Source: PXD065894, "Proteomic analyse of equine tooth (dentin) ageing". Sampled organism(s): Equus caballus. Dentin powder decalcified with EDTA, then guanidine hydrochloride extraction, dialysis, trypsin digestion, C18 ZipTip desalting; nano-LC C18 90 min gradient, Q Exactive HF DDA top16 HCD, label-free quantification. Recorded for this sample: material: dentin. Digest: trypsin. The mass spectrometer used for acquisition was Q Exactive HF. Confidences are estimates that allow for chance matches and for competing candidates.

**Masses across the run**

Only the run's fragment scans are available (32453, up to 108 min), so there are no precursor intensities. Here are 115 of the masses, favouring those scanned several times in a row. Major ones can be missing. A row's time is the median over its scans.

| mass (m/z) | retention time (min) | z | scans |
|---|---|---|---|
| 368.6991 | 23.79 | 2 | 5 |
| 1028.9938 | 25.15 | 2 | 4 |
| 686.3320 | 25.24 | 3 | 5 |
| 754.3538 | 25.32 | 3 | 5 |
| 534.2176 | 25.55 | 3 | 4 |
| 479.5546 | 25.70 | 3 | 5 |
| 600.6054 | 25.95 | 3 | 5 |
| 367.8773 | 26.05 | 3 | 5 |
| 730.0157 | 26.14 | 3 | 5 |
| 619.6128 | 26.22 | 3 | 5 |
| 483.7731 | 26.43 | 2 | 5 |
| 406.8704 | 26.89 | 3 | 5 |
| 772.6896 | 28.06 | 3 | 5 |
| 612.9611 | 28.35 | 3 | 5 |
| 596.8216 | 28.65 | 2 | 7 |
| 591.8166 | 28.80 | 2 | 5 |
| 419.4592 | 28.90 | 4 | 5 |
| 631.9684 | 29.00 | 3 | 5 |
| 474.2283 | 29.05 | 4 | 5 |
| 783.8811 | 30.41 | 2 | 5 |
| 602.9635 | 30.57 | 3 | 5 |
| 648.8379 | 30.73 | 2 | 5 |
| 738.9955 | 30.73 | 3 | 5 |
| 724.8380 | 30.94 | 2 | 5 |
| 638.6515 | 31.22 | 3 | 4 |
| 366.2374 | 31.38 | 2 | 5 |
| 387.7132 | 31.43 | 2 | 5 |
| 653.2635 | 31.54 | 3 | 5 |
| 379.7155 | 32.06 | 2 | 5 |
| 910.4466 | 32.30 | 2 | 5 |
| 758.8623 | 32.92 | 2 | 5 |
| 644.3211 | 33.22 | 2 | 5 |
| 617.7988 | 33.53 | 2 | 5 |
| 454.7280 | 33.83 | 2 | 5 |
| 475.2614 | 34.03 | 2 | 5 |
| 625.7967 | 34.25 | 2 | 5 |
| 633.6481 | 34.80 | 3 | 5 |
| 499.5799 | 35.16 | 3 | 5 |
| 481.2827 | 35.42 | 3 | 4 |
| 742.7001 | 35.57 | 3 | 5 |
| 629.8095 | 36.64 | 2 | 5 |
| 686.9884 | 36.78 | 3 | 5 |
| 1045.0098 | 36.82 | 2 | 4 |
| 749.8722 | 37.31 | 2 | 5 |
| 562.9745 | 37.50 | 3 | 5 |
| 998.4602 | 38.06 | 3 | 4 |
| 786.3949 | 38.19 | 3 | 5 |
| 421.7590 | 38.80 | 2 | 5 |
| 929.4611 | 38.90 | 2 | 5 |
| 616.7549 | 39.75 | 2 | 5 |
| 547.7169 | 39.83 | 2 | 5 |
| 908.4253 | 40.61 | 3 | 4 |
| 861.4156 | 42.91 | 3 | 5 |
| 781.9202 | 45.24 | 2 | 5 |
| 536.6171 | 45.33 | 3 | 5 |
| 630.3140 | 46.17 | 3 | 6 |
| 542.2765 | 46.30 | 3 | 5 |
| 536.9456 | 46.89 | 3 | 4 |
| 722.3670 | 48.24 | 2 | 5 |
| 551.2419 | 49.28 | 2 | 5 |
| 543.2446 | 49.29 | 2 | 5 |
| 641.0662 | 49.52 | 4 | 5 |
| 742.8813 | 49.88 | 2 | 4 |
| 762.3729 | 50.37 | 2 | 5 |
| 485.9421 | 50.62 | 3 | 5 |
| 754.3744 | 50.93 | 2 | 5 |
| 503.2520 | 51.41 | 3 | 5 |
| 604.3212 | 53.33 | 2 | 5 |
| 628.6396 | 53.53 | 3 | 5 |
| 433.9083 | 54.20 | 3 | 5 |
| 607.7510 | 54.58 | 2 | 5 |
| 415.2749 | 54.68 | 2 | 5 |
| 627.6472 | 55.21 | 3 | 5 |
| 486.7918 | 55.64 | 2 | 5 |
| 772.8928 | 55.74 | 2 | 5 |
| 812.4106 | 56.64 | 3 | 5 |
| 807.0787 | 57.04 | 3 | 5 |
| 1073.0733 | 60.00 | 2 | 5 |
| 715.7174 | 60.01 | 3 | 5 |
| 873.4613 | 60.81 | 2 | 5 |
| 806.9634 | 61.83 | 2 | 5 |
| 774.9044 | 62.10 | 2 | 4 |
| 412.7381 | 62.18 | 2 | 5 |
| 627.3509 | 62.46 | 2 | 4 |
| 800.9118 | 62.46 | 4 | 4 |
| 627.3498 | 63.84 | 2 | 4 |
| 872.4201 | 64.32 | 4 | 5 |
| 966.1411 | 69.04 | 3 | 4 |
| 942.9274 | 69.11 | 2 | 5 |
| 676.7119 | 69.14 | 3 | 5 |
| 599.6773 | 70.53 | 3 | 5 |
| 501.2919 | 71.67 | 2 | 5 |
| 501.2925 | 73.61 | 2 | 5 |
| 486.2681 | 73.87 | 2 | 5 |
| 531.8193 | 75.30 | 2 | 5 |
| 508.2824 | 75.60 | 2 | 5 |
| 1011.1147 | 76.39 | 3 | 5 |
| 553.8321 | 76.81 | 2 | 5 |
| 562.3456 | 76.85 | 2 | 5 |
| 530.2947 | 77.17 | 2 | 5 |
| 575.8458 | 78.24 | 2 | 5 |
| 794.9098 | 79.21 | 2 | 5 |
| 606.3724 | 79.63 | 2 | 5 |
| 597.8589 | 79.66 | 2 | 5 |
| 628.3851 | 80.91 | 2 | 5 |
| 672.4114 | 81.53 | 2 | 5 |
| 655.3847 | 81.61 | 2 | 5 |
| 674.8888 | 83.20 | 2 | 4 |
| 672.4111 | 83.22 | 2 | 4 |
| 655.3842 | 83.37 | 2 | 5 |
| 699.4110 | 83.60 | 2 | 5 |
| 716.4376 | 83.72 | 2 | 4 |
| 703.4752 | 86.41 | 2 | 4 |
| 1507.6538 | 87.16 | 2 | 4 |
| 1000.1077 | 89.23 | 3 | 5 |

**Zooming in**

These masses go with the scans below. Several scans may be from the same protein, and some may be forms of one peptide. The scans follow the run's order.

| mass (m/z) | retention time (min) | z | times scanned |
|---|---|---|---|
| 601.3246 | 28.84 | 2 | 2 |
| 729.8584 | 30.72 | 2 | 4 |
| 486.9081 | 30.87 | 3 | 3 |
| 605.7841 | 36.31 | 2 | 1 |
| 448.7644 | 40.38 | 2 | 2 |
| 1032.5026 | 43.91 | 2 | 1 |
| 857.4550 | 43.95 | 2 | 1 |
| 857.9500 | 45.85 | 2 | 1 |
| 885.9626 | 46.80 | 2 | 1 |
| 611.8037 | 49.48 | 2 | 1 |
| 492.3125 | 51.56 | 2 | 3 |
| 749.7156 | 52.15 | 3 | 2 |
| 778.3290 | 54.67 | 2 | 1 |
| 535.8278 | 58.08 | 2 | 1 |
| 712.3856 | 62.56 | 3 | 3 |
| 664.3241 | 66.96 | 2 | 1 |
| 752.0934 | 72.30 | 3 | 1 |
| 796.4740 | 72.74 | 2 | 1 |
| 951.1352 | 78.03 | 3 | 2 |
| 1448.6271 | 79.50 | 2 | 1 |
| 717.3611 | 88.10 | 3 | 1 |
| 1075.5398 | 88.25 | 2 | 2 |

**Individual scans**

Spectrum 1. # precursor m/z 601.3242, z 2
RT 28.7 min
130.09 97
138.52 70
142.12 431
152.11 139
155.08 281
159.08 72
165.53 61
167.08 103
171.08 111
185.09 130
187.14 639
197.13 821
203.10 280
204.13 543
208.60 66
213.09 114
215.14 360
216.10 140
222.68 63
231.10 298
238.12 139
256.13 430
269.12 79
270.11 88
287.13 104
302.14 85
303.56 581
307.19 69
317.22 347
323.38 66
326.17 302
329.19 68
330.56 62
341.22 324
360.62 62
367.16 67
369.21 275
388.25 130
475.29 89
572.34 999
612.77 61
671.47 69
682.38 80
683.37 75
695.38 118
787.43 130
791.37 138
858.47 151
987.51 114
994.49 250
Possible identities:
1) LTEASQPSAIGK, probability 99%
Protein: Dentin sialophosphoprotein (DSPP, F7BYK3)
What each peak is:
m/z 572.34: y6
m/z 197.13: b2-H2O
m/z 187.14: a2
m/z 204.13: y2
m/z 256.13: internal PSA
m/z 215.14: b2
m/z 317.22: y3
m/z 326.17: b3-H2O
m/z 231.10: internal TE
m/z 203.10: internal TE-CO
m/z 369.21: internal PSAI
m/z 858.47: y9
m/z 216.10: internal SQ
m/z 238.12: internal PSA-H2O
m/z 388.25: y4
m/z 185.09: internal PS
m/z 787.43: y8
m/z 213.09: internal TE-H2O
m/z 987.51: y10
m/z 287.13: internal ASQ
m/z 167.08: internal PS-H2O
m/z 130.09: y1-NH3
m/z 475.29: y5
m/z 302.14: internal TEA
m/z 682.38: y7-H2O
m/z 269.12: internal ASQ-H2O
m/z 683.37: y7-NH3
m/z 159.08: internal AS

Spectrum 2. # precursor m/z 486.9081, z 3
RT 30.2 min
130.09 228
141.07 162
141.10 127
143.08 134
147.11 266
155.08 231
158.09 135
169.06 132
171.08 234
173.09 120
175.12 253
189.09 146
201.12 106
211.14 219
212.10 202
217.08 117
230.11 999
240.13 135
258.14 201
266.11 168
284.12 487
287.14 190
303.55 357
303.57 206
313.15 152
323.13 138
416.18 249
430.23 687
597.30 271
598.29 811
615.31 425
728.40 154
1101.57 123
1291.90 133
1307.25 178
Possible identities:
1) TQGEVDTIQGPGEK, probability 99%
Protein: Dentin sialophosphoprotein (DSPP, F7BYK3)
What each peak is:
m/z 230.11: b2
m/z 598.29: y6-NH3
m/z 430.23: y4
m/z 284.12: internal PGE
m/z 615.31: y6
m/z 597.30: y6-H2O
m/z 147.11: y1
m/z 416.18: b4
m/z 155.08: internal GP
m/z 130.09: y1-NH3
m/z 212.10: b2-H2O
m/z 258.14: y2-H2O
m/z 287.14: b3
m/z 266.11: internal PGE-H2O
m/z 728.40: y7
m/z 189.09: internal DT-CO
m/z 217.08: internal DT

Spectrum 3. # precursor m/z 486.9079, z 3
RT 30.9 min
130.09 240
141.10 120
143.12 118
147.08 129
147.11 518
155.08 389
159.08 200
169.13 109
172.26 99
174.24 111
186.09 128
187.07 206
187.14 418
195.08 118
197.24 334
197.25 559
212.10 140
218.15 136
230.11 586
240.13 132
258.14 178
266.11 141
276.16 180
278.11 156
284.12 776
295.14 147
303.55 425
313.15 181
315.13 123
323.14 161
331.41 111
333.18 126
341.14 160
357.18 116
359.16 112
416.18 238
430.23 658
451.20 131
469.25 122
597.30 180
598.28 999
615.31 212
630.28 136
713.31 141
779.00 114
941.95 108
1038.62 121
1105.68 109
Same precursor as scan 2. Recurring here: scan 2's b2, b4, y1, y4 and y6.
Possible identities:
1) TQGEVDTIQGPGEK, probability 98%
Protein: Dentin sialophosphoprotein (DSPP, F7BYK3)
What each peak is:
m/z 598.28: y6-NH3
m/z 284.12: internal PGE
m/z 430.23: y4
m/z 230.11: b2
m/z 147.11: y1
m/z 155.08: internal GP
m/z 130.09: y1-NH3
m/z 416.18: b4
m/z 615.31: y6
m/z 187.07: internal GE
m/z 159.08: internal GE-CO
m/z 276.16: y2
m/z 597.30: y6-H2O
m/z 258.14: y2-H2O
m/z 341.14: internal GPGE
m/z 713.31: b7-H2O
m/z 266.11: internal PGE-H2O
m/z 212.10: b2-H2O
m/z 630.28: b6
m/z 186.09: internal QG
m/z 333.18: y3
m/z 315.13: internal QGE
m/z 469.25: y5-H2O

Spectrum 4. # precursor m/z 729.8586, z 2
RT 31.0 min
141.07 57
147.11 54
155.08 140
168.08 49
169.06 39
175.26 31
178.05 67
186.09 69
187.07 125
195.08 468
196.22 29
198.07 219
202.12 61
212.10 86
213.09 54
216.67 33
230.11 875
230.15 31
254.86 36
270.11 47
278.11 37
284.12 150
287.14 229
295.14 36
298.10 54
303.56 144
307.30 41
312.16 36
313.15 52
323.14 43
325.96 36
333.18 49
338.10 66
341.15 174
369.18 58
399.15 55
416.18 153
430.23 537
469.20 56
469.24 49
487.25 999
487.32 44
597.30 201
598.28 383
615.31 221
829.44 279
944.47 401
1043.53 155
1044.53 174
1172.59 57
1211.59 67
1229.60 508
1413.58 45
Same neutral mass as scan 2, at another charge. Recurring here: that scan's b2, b3, b4, y1, y4 and y6.
Possible identities:
1) TQGEVDTIQGPGEK, probability 99%
Protein: Dentin sialophosphoprotein (DSPP, F7BYK3)
What each peak is:
m/z 487.25: y5
m/z 230.11: b2
m/z 430.23: y4
m/z 1229.60: y12
m/z 944.47: y9
m/z 598.28: y6-NH3
m/z 829.44: y8
m/z 287.14: b3
m/z 615.31: y6
m/z 597.30: y6-H2O
m/z 341.15: internal GPGE
m/z 1044.53: y10 13C
m/z 1043.53: y10
m/z 416.18: b4
m/z 284.12: internal PGE
m/z 155.08: internal GP
m/z 187.07: internal GE
m/z 212.10: b2-H2O
m/z 186.09: internal QG
m/z 1211.59: y12-H2O
m/z 202.12: a2
m/z 1172.59: y11
m/z 399.15: b4-NH3
m/z 147.11: y1
m/z 213.09: b2-NH3
m/z 333.18: y3
m/z 469.24: y5-H2O
m/z 270.11: b3-NH3
m/z 169.06: internal GE-H2O

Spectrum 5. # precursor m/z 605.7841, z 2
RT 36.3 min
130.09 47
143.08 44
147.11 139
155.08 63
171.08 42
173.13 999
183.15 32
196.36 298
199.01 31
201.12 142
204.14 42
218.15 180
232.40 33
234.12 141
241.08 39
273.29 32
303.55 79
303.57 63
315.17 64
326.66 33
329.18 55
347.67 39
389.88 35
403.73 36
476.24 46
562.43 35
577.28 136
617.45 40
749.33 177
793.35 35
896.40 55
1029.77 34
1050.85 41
Possible identities:
1) SINFGDTEEAK, probability 99%
Protein: Serpin family A member 1 (SERPINA1, A0A5F5PRE7)
What each peak is:
m/z 173.13: a2
m/z 218.15: y2
m/z 749.33: y7
m/z 201.12: b2
m/z 147.11: y1
m/z 577.28: y5
m/z 315.17: b3
m/z 329.18: y3-H2O
m/z 896.40: y8
m/z 130.09: y1-NH3
m/z 476.24: y4

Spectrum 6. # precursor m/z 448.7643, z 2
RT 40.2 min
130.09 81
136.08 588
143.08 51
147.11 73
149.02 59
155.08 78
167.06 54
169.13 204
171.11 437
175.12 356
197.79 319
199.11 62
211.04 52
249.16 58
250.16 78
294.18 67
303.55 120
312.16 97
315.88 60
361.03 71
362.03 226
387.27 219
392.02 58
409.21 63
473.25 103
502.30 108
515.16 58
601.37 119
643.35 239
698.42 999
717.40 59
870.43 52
Possible identities:
1) TPPVDVLR, probability 99%
Protein: Collagen alpha-2(XI) chain (COL11A2, A0A9L0SVZ6)
What each peak is:
m/z 698.42: y6
m/z 171.11: a2
m/z 175.12: y1
m/z 387.27: y3
m/z 601.37: y5
m/z 502.30: y4
m/z 312.16: internal PVD
m/z 294.18: internal PPV
m/z 199.11: b2

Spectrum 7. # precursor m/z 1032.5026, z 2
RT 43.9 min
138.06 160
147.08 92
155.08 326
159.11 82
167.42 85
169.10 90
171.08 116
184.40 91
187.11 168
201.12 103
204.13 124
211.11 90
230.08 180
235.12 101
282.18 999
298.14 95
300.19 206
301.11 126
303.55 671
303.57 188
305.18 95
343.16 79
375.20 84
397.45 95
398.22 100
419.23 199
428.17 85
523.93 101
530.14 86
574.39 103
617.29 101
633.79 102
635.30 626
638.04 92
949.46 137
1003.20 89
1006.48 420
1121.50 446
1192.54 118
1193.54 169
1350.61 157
Possible identities:
1) VSIIDNAGTAN[Deamidated]GSNISENTGK isolated at M+1, probability 90%
Protein: Dentin sialophosphoprotein (DSPP, F7BYK3)
What each peak is:
m/z 282.18: b3-H2O
m/z 635.30: y6
m/z 1121.50: y11
m/z 1006.48: y10
m/z 300.19: b3
m/z 419.23: y4
m/z 230.08: internal DN
m/z 1193.54: y12 13C
m/z 187.11: b2
m/z 1350.61: y14
m/z 949.46: y9
m/z 301.11: internal DNA
m/z 204.13: y2
m/z 1192.54: y12
m/z 201.12: internal SI
m/z 617.29: y6-H2O
m/z 305.18: y3
m/z 169.10: b2-H2O
m/z 159.11: a2
m/z 343.16: internal IDN

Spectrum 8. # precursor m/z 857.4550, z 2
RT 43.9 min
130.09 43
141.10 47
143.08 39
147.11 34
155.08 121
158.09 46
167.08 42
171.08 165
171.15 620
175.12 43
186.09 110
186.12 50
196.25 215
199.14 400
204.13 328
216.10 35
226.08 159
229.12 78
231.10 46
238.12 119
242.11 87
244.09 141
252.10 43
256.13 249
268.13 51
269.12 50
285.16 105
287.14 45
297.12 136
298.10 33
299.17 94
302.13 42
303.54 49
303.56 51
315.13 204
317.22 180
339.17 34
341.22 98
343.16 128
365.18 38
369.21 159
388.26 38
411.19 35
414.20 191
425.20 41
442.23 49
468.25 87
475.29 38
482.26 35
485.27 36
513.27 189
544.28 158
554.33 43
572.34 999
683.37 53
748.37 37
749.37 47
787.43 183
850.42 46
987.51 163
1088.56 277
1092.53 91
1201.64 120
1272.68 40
Compared with scan 1, the neutral mass is about 512.26 Da heavier. Recurring here: that scan's y2, y3, y4, y5, y6, y8 and y10.
Possible identities:
1) VVENALTEASQPSAIGK, probability 99%
Protein: Dentin sialophosphoprotein (DSPP, F7BYK3)
What each peak is:
m/z 572.34: y6
m/z 171.15: a2
m/z 199.14: b2
m/z 204.13: y2
m/z 1088.56: y11
m/z 256.13: internal PSA
m/z 315.13: internal ENA
m/z 414.20: internal VENA
m/z 513.27: b5
m/z 787.43: y8
m/z 317.22: y3
m/z 987.51: y10
m/z 226.08: internal EN-H2O
m/z 369.21: internal PSAI
m/z 244.09: internal EN
m/z 297.12: internal ENA-H2O
m/z 343.16: internal VEN
m/z 1201.64: y12
m/z 238.12: internal PSA-H2O
m/z 186.09: internal NA
m/z 299.17: internal NAL
m/z 229.12: internal VE
m/z 683.37: y7-NH3
m/z 186.12: y2-H2O
m/z 269.12: internal ASQ-H2O
m/z 442.23: b4
m/z 158.09: internal NA-CO
m/z 231.10: internal TE
m/z 287.14: internal ASQ
m/z 554.33: y6-H2O
m/z 130.09: y1-NH3
m/z 302.13: internal TEA
m/z 425.20: b4-NH3
m/z 1272.68: y13
m/z 388.26: y4
m/z 475.29: y5
m/z 485.27: a5
m/z 216.10: internal SQ
m/z 147.11: y1

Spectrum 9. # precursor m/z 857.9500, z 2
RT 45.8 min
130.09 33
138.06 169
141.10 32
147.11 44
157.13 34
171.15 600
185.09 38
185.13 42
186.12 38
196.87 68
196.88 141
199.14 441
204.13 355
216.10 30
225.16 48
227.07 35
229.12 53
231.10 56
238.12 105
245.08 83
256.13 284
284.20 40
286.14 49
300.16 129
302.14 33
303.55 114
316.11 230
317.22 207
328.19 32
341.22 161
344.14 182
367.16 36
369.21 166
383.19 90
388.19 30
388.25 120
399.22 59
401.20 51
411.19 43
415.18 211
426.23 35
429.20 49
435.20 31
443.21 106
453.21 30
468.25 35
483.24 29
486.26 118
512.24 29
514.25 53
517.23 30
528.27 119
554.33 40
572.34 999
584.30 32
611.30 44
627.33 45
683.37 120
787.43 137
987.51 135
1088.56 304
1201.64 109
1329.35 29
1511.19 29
Compared with scan 8, this peptide measures about 0.99 Da heavier. The peaks in common include that scan's y2, y3, y4, y6, y8, y10, y11 and y12. Shifted by that mass: that scan's b4 to 443.21, b5 to 514.25.
Possible identities:
1) VVEN[Deamidated]ALTEASQPSAIGK, probability 99%
Protein: Dentin sialophosphoprotein (DSPP, F7BYK3)
What each peak is:
m/z 572.34: y6
m/z 171.15: a2
m/z 199.14: b2
m/z 204.13: y2
m/z 1088.56: y11
m/z 256.13: internal PSA
m/z 316.11: internal EN[Deamidated]A
m/z 415.18: internal VEN[Deamidated]A
m/z 317.22: y3
m/z 344.14: internal VEN[Deamidated]
m/z 369.21: internal PSAI
m/z 787.43: y8
m/z 987.51: y10
m/z 300.16: internal N[Deamidated]AL
m/z 683.37: y7-NH3
m/z 388.25: y4
m/z 486.26: a5
m/z 1201.64: y12
m/z 443.21: b4
m/z 238.12: internal PSA-H2O
m/z 245.08: internal EN[Deamidated]
m/z 231.10: internal TE
m/z 229.12: internal VE
m/z 514.25: b5
m/z 401.20: internal N[Deamidated]ALT
m/z 429.20: internal EN[Deamidated]AL
m/z 627.33: b6
m/z 147.11: y1
m/z 185.13: internal AL
m/z 554.33: y6-H2O
m/z 186.12: y2-H2O
m/z 185.09: internal PS
m/z 227.07: internal EN[Deamidated]-H2O
m/z 426.23: internal PSAIG
m/z 157.13: internal AL-CO
m/z 302.14: internal TEA
m/z 130.09: y1-NH3
m/z 328.19: b3
m/z 216.10: internal SQ

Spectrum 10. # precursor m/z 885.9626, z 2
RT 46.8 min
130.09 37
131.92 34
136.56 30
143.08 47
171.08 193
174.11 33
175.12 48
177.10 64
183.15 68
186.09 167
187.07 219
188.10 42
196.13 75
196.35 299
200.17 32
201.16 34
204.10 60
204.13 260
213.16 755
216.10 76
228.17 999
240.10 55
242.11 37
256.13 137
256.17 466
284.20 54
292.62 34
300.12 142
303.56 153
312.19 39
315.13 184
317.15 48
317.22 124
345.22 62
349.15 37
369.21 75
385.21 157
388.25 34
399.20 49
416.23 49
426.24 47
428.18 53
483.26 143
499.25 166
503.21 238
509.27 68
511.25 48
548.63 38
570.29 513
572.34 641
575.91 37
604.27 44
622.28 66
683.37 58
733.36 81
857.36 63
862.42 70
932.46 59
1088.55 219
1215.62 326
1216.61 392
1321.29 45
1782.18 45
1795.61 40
Possible identities:
1) [Carbamidomethyl]-VVENALTEASQPSAIGK, probability 40%
Protein: Dentin sialophosphoprotein (DSPP, F7BYK3), if the peptide is right
What each peak is:
m/z 228.17: a2
m/z 572.34: y6
m/z 570.29: b5
m/z 256.17: b2
m/z 204.13: y2
m/z 1088.55: y11
m/z 315.13: internal ENA
m/z 186.09: internal NA
m/z 499.25: b4
m/z 385.21: b3
m/z 256.13: internal PSA
m/z 317.22: y3
m/z 216.10: internal SQ
m/z 369.21: internal PSAI
m/z 683.37: b6
m/z 426.24: internal PSAIG
m/z 188.10: internal SQ-CO
m/z 130.09: y1-NH3
m/z 388.25: y4

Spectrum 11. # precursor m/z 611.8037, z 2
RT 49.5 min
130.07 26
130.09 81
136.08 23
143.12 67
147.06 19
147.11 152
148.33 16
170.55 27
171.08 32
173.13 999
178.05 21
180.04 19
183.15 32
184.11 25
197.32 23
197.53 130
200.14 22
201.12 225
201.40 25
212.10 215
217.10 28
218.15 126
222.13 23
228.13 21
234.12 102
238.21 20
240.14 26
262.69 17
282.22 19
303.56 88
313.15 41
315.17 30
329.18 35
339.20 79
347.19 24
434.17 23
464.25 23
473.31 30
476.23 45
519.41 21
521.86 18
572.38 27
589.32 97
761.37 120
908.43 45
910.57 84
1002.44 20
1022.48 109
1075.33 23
Possible identities:
1) SINFGDIEEAK, probability 99%
Protein: a variant or close relative of Serpin family A member 1 (SERPINA1, A0A5F5PRE7)
What each peak is:
m/z 173.13: a2
m/z 201.12: b2
m/z 147.11: y1
m/z 218.15: y2
m/z 761.37: y7
m/z 1022.48: y9
m/z 589.32: y5
m/z 130.09: y1-NH3
m/z 476.23: y4
m/z 908.43: y8
m/z 329.18: y3-H2O
m/z 315.17: b3
m/z 347.19: y3
m/z 434.17: internal NFGD
m/z 200.14: y2-H2O
m/z 228.13: internal IN

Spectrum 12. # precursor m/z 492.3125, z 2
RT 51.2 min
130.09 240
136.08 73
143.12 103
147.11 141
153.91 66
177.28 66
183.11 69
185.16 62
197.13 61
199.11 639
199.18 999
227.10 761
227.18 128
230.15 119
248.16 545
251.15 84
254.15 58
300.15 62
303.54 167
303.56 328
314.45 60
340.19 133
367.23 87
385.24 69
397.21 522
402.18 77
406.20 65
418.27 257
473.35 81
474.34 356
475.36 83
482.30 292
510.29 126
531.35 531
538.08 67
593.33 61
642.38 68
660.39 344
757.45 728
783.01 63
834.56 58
Possible identities:
1) ILPELGITK, probability 99%
Protein: Serpin family A member 1 (SERPINA1, A0A5F5PRE7)
What each peak is:
m/z 199.18: a2
m/z 227.10: internal PE
m/z 757.45: y7
m/z 199.11: internal PE-CO
m/z 248.16: y2
m/z 531.35: y5
m/z 397.21: internal PELG
m/z 660.39: y6
m/z 418.27: y4
m/z 130.09: y1-NH3
m/z 147.11: y1
m/z 340.19: internal LPE
m/z 227.18: b2
m/z 510.29: internal PELGI
m/z 230.15: y2-H2O
m/z 385.24: internal LGIT
m/z 642.38: y6-H2O
m/z 300.15: internal ELG

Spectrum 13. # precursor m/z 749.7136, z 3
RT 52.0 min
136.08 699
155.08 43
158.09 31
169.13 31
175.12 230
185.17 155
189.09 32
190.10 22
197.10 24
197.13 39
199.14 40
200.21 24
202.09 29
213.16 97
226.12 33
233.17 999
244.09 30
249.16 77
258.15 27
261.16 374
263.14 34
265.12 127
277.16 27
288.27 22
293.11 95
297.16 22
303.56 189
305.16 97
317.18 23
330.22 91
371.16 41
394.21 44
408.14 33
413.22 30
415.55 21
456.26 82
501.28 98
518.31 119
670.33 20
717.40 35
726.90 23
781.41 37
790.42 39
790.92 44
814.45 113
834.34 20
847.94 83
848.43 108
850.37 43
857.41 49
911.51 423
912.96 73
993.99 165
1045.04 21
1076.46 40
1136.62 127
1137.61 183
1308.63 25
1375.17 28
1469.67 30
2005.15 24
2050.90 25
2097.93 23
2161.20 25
Possible identities:
1) FLYEDQ[Deamidated]TGRPQPPAQPVFR, probability 50%
2) FLYEDQTGRPQ[Deamidated]PPAQPVFR, probability 45%
Too few site-determining ions to place the modification firmly.
Protein: Collagen alpha-2(XI) chain (COL11A2, A0A9L0SVZ6)
What each peak is (best match):
m/z 233.17: a2
m/z 136.08: imm. Y
m/z 911.51: y8
m/z 261.16: b2
m/z 175.12: y1
m/z 993.99: y17 2+
m/z 1136.62: y10
m/z 265.12: internal YE-CO
m/z 518.31: y4
m/z 814.45: y7
m/z 848.43: y15 2+ 13C
m/z 501.28: y4-NH3
m/z 305.16: y2-NH3
m/z 293.11: internal YE
m/z 847.94: y15 2+
m/z 456.26: y8 2+
m/z 249.16: internal LY-CO
m/z 394.21: internal QPPA
m/z 790.92: y14 2+ 13C
m/z 197.13: internal PV
m/z 790.42: y14 2+
m/z 781.41: y14-H2O 2+
m/z 717.40: y6
m/z 408.14: internal YED
m/z 226.12: internal PQ
m/z 158.09: y1-NH3
m/z 169.13: internal PV-CO
m/z 277.16: internal LY
m/z 297.16: internal PAQ

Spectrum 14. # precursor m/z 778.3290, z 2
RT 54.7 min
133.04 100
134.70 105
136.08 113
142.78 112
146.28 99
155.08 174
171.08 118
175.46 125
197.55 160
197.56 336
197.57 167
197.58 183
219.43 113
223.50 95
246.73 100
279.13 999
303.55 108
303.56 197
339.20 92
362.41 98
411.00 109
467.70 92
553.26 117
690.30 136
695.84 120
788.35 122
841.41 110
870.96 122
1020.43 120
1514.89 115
Possible identities:
1) GYHANFC[Carbamidomethyl]LGPC[Carbamidomethyl]PY, probability 85%
Protein: Transforming growth factor beta-1 proprotein (TGFB1, O19011)
What each peak is:
m/z 279.13: y2
m/z 690.30: b6
m/z 1020.43: b9
m/z 136.08: imm. Y
m/z 133.04: imm. C(cam)

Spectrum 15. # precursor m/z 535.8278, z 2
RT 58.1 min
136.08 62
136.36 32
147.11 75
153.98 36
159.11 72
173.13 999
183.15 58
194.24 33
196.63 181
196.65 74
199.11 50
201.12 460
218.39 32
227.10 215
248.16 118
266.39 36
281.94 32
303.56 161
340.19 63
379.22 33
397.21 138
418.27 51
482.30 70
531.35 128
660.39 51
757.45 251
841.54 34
Relative to scan 12, the neutral mass is about 87.03 Da heavier. Recurring here: scan 12's y1, y2, y4, y5, y6 and y7.
Possible identities:
1) SILPELGITK, probability 99%
Protein: Serpin family A member 1 (SERPINA1, A0A5F5PRE7)
What each peak is:
m/z 173.13: a2
m/z 201.12: b2
m/z 757.45: y7
m/z 227.10: internal PE
m/z 397.21: internal PELG
m/z 531.35: y5
m/z 248.16: y2
m/z 147.11: y1
m/z 340.19: internal LPE
m/z 418.27: y4
m/z 660.39: y6
m/z 199.11: internal PE-CO
m/z 379.22: y7 2+

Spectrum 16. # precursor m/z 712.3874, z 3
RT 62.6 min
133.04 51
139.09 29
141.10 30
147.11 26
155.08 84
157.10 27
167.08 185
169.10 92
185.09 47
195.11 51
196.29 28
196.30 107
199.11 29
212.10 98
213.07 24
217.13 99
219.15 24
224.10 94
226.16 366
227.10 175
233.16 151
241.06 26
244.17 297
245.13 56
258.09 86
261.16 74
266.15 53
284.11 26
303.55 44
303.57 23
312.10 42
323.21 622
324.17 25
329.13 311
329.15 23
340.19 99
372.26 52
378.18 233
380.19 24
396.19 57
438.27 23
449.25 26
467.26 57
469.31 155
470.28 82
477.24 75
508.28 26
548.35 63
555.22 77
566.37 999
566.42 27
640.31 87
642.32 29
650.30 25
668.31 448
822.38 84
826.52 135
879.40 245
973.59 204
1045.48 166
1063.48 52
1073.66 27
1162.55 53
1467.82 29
Possible identities:
1) C[Carbamidomethyl]PAPELPGGPSVFIFPPKPK, probability 99%
Protein: Immunoglobulin heavy constant mu (IGHM, H9GZQ9)
What each peak is:
m/z 566.37: y5
m/z 323.21: internal PPK
m/z 668.31: b6
m/z 226.16: y2-H2O
m/z 329.13: b3
m/z 244.17: y2
m/z 879.40: b9
m/z 973.59: y8
m/z 167.08: internal PS-H2O
m/z 227.10: internal PE
m/z 1045.48: b11-H2O
m/z 469.31: y4
m/z 233.16: internal FI-CO
m/z 826.52: y7
m/z 217.13: internal FP-CO
m/z 340.19: internal PEL
m/z 212.10: internal PGG
m/z 169.10: internal PA
m/z 640.31: a6
m/z 258.09: b2
m/z 155.08: internal PG
m/z 822.38: b8
m/z 470.28: internal FPPK
m/z 555.22: b5
m/z 261.16: internal FI
m/z 396.19: internal PGGPS
m/z 245.13: internal FP
m/z 266.15: internal PAP
m/z 1162.55: b12
m/z 372.26: y3
m/z 1063.48: b11
m/z 133.04: a1
m/z 195.11: internal PP
m/z 185.09: internal PS
m/z 141.10: internal PA-CO
m/z 199.11: internal PE-CO
m/z 157.10: internal PS-CO
m/z 508.28: internal PAPEL
m/z 147.11: y1
m/z 650.30: b6-H2O

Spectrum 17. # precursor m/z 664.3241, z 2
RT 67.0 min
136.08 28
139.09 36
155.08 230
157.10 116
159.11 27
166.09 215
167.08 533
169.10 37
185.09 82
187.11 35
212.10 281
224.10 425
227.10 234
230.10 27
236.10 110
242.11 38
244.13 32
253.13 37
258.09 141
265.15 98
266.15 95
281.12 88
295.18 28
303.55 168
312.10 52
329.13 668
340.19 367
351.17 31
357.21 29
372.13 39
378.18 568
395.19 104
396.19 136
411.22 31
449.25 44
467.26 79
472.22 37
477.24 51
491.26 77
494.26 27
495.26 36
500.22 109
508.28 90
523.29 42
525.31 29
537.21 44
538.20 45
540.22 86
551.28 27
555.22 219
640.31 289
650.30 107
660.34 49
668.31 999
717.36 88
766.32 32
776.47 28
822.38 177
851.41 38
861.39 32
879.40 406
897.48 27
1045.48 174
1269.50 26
Relative to scan 16, the neutral mass is about 807.51 Da lighter. Recurring here: scan 16's b2, b3, b5, b6, b8 and b9. Moved by the same mass: scan 16's y8 to 166.09 (y1 here).
Possible identities:
1) C[Carbamidomethyl]PAPELPGGPSVF, probability 99%
Protein: Immunoglobulin heavy constant mu (IGHM, H9GZQ9)
What each peak is:
m/z 668.31: b6
m/z 329.13: b3
m/z 224.10: internal GPS-H2O
m/z 879.40: b9
m/z 340.19: internal PEL
m/z 640.31: a6
m/z 212.10: internal PGG
m/z 555.22: b5
m/z 166.09: y1
m/z 822.38: b8
m/z 1045.48: b11-H2O
m/z 258.09: b2
m/z 396.19: internal PGGPS
m/z 650.30: b6-H2O
m/z 395.19: internal PAPE
m/z 265.15: y2
m/z 266.15: internal PAP
m/z 508.28: internal PAPEL
m/z 660.34: y7
m/z 537.21: b5-H2O
m/z 242.11: internal GPS
m/z 851.41: a9
m/z 495.26: internal PGGPSV
m/z 861.39: b9-H2O
m/z 411.22: internal APEL
m/z 494.26: internal PELPG
m/z 230.10: a2
m/z 551.28: internal PELPGG

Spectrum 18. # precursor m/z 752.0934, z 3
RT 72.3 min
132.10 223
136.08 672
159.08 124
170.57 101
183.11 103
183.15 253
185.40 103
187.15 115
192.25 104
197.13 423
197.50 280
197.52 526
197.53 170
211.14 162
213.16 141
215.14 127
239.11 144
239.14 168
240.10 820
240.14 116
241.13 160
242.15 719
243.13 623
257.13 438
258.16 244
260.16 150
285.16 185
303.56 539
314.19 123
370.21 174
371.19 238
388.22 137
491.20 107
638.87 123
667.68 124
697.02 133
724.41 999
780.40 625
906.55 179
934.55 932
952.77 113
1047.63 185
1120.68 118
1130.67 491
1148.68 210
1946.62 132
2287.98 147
Possible identities:
1) TRPGLQAPLLTLYSAQGVQQL, probability 90%
Protein: Collagen alpha-2(XI) chain (COL11A2, A0A9L0SVZ6)
What each peak is:
m/z 724.41: b7
m/z 934.55: b9
m/z 242.15: y2-H2O
m/z 136.08: imm. Y
m/z 243.13: y2-NH3
m/z 1130.67: b11-H2O
m/z 257.13: internal AQG
m/z 258.16: b2
m/z 371.19: y3-NH3
m/z 132.10: y1
m/z 1148.68: b11
m/z 285.16: internal QGV
m/z 1047.63: b10
m/z 906.55: a9
m/z 370.21: y3-H2O
m/z 241.13: b2-NH3
m/z 260.16: y2
m/z 388.22: y3

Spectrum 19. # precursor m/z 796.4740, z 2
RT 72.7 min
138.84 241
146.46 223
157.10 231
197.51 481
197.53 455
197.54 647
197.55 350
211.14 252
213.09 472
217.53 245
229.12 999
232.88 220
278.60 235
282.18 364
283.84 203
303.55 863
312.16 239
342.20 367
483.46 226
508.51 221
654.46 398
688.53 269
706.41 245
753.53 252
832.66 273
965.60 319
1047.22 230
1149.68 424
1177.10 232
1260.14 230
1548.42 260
Possible identities:
1) LDLTPSPDVPLAILK, probability 90%
Protein: Legumain (LGMN, F6QSX9)
What each peak is:
m/z 229.12: b2
m/z 1149.68: y11
m/z 654.46: y6
m/z 342.20: b3
m/z 282.18: internal PLA
m/z 965.60: y9
m/z 753.53: y7
m/z 312.16: internal PDV

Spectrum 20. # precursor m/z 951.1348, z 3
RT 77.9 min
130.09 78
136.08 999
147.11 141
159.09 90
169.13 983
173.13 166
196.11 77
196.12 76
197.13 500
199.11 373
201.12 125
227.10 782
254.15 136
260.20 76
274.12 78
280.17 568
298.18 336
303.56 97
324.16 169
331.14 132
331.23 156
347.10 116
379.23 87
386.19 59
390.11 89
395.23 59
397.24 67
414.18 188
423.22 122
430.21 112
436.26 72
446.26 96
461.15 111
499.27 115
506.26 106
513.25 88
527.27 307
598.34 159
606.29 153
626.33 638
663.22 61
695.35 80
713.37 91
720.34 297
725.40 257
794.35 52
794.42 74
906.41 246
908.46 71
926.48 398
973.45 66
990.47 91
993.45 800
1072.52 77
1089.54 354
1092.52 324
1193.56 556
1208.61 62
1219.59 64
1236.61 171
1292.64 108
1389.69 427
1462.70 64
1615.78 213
Possible identities:
1) VPVGC[Carbamidomethyl]LVSNYFPEPVTVSWNC[Carbamidomethyl]DALK, probability 99%
Protein: Immunoglobulin heavy constant mu (IGHM, H9GZQ9)
What each peak is:
m/z 136.08: imm. Y
m/z 169.13: a2
m/z 993.45: y8
m/z 227.10: internal PE
m/z 626.33: b6
m/z 280.17: internal PVT-H2O
m/z 1193.56: y10
m/z 197.13: b2
m/z 1389.69: y12
m/z 926.48: b9
m/z 199.11: internal PE-CO
m/z 1089.54: b10
m/z 298.18: internal PVT
m/z 1092.52: y9
m/z 527.27: internal PVGC[Carbamidomethyl]L
m/z 720.34: y6
m/z 725.40: b7
m/z 906.41: y7
m/z 1615.78: y14
m/z 414.18: internal PVGC[Carbamidomethyl]
m/z 1236.61: b11
m/z 324.16: internal PEP
m/z 173.13: internal VT-CO
m/z 598.34: a6
m/z 331.23: y3
m/z 606.29: y5
m/z 147.11: y1
m/z 254.15: internal PVG
m/z 331.14: internal GC[Carbamidomethyl]L
m/z 201.12: internal VT
m/z 423.22: internal PEPV
m/z 347.10: internal C[Carbamidomethyl]DA
m/z 430.21: internal VGC[Carbamidomethyl]L
m/z 461.15: internal NC[Carbamidomethyl]DA
m/z 1292.64: y11
m/z 446.26: y4
m/z 159.09: imm. W
m/z 390.11: internal NC[Carbamidomethyl]D
m/z 513.25: b5
m/z 695.35: y12 2+
m/z 274.12: internal SW
m/z 130.09: y1-NH3
m/z 1072.52: b10-NH3
m/z 260.20: y2
m/z 794.42: b8-H2O
m/z 908.46: b9-H2O
m/z 397.24: internal PVTV
m/z 1462.70: b13
m/z 1219.59: b11-NH3
m/z 1208.61: a11

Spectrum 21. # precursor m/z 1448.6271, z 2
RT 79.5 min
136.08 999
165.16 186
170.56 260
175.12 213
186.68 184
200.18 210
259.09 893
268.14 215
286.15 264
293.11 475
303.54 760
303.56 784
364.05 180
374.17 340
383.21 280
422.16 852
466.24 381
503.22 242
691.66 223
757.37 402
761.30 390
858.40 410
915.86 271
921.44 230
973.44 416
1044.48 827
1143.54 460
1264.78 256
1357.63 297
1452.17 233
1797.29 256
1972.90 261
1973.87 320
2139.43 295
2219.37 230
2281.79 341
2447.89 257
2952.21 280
Possible identities:
1) [Gln->pyro-Glu]-QVYEEEYGSNLEDDVVADTSGFYQR, probability 99%
Protein: Annexin (ANXA5, A0A3Q2I5B6)
What each peak is:
m/z 136.08: imm. Y
m/z 259.09: internal EE
m/z 422.16: internal YEE
m/z 1044.48: y9
m/z 293.11: internal YE
m/z 1143.54: y10
m/z 973.44: y8
m/z 858.40: y7
m/z 757.37: y6
m/z 761.30: b6
m/z 466.24: y3
m/z 374.17: b3
m/z 1357.63: y12
m/z 286.15: y2-NH3
m/z 1972.90: y18
m/z 503.22: b4
m/z 175.12: y1

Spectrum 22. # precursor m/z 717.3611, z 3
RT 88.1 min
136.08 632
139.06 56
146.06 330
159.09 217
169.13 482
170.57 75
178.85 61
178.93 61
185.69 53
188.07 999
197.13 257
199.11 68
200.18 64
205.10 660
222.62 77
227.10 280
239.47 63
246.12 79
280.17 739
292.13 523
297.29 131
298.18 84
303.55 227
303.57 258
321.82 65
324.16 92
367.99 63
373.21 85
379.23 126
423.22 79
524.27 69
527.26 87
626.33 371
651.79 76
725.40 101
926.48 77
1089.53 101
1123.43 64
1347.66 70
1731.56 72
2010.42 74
Compared with scan 20, the neutral mass is about 701.32 Da lighter. Shared peaks include scan 20's b2, b6, b7 and b9. Shifted by that mass: scan 20's y7 to 205.10 (y1 here), y8 to 292.13 (y2 here).
Possible identities:
1) VPVGC[Carbamidomethyl]LVSNYFPEPVTVSW, probability 90%
Protein: Immunoglobulin heavy constant mu (IGHM, H9GZQ9)
What each peak is:
m/z 280.17: internal PVT-H2O
m/z 205.10: y1
m/z 136.08: imm. Y
m/z 292.13: y2
m/z 169.13: a2
m/z 626.33: b6
m/z 227.10: internal PE
m/z 197.13: b2
m/z 159.09: imm. W
m/z 725.40: b7
m/z 324.16: internal PEP
m/z 527.26: internal PVGC[Carbamidomethyl]L
m/z 298.18: internal PVT
m/z 423.22: internal PEPV
m/z 926.48: b9
m/z 524.27: internal PEPVT
m/z 199.11: internal PE-CO

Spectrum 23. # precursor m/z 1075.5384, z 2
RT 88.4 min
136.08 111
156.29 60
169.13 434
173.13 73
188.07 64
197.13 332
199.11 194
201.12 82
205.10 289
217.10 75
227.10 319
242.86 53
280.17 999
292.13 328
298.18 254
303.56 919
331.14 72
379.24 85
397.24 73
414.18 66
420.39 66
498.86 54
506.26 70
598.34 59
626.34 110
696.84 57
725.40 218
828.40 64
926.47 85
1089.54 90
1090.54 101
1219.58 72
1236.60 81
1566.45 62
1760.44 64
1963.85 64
Same neutral mass as scan 22, at another charge and at about the same time. The peaks in common include that scan's b2, b6, b7, b9, y1 and y2.
Possible identities:
1) VPVGC[Carbamidomethyl]LVSNYFPEPVTVSW, probability 90%
Protein: Immunoglobulin heavy constant mu (IGHM, H9GZQ9)
What each peak is:
m/z 280.17: internal PVT-H2O
m/z 169.13: a2
m/z 197.13: b2
m/z 292.13: y2
m/z 205.10: y1
m/z 298.18: internal PVT
m/z 725.40: b7
m/z 136.08: imm. Y
m/z 626.34: b6
m/z 1090.54: b10 13C
m/z 1089.54: b10
m/z 926.47: b9
m/z 1236.60: b11
m/z 397.24: internal PVTV
m/z 1219.58: b11-NH3
m/z 331.14: internal GC[Carbamidomethyl]L
m/z 414.18: internal PVGC[Carbamidomethyl]
m/z 598.34: a6

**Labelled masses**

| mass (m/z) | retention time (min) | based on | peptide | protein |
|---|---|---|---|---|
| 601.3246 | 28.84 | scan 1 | LTEASQPSAIGK | DSPP |
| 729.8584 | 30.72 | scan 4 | TQGEVDTIQGPGEK | DSPP |
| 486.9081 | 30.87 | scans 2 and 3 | TQGEVDTIQGPGEK | DSPP |
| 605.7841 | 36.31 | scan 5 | SINFGDTEEAK | SERPINA1 |
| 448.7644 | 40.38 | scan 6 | TPPVDVLR | COL11A2 |
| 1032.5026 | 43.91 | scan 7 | VSIIDNAGTAN[Deamidated]GSNISENTGK isolated at M+1 | DSPP |
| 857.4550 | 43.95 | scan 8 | VVENALTEASQPSAIGK | DSPP |
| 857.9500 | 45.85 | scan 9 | VVEN[Deamidated]ALTEASQPSAIGK | DSPP |
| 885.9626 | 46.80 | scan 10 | [Carbamidomethyl]-VVENALTEASQPSAIGK (only a guess) | DSPP, if the peptide is right |
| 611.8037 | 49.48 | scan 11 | SINFGDIEEAK | a variant or close relative of SERPINA1 |
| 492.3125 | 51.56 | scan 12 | ILPELGITK | SERPINA1 |
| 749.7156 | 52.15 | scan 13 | FLYEDQ[Deamidated]TGRPQPPAQPVFR (site uncertain) | COL11A2 |
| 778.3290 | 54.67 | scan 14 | GYHANFC[Carbamidomethyl]LGPC[Carbamidomethyl]PY | TGFB1 |
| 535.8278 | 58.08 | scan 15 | SILPELGITK | SERPINA1 |
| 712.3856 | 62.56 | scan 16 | C[Carbamidomethyl]PAPELPGGPSVFIFPPKPK | IGHM |
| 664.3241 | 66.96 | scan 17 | C[Carbamidomethyl]PAPELPGGPSVF | IGHM |
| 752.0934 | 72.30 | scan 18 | TRPGLQAPLLTLYSAQGVQQL | COL11A2 |
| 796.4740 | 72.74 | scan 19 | LDLTPSPDVPLAILK | LGMN |
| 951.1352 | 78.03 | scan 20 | VPVGC[Carbamidomethyl]LVSNYFPEPVTVSWNC[Carbamidomethyl]DALK | IGHM |
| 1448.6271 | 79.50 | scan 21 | [Gln->pyro-Glu]-QVYEEEYGSNLEDDVVADTSGFYQR | ANXA5 |
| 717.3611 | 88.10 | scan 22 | VPVGC[Carbamidomethyl]LVSNYFPEPVTVSW | IGHM |
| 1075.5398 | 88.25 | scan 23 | VPVGC[Carbamidomethyl]LVSNYFPEPVTVSW | IGHM |

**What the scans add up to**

- Scans 1, 2, 3, 4, 7, 8 and 9: 4 peptides of Dentin sialophosphoprotein (DSPP, F7BYK3). These scans cover residues 108-128, 326-342 and 389-402 of its 1110 residues. Scan 10 may belong here too.
- Scans 5, 11, 12 and 15: 4 peptides of Serpin family A member 1 (SERPINA1, A0A5F5PRE7) or of its close relatives.
- Scans 6, 13 and 18: 3 peptides of Collagen alpha-2(XI) chain (COL11A2, A0A9L0SVZ6). These scans cover residues 29-36, 92-112 and 122-140 of its 1794 residues.
- Scans 16, 17, 20, 22 and 23: 4 peptides of Immunoglobulin heavy constant mu (IGHM, H9GZQ9). These scans cover residues 152-176 and 236-255 of its 525 residues.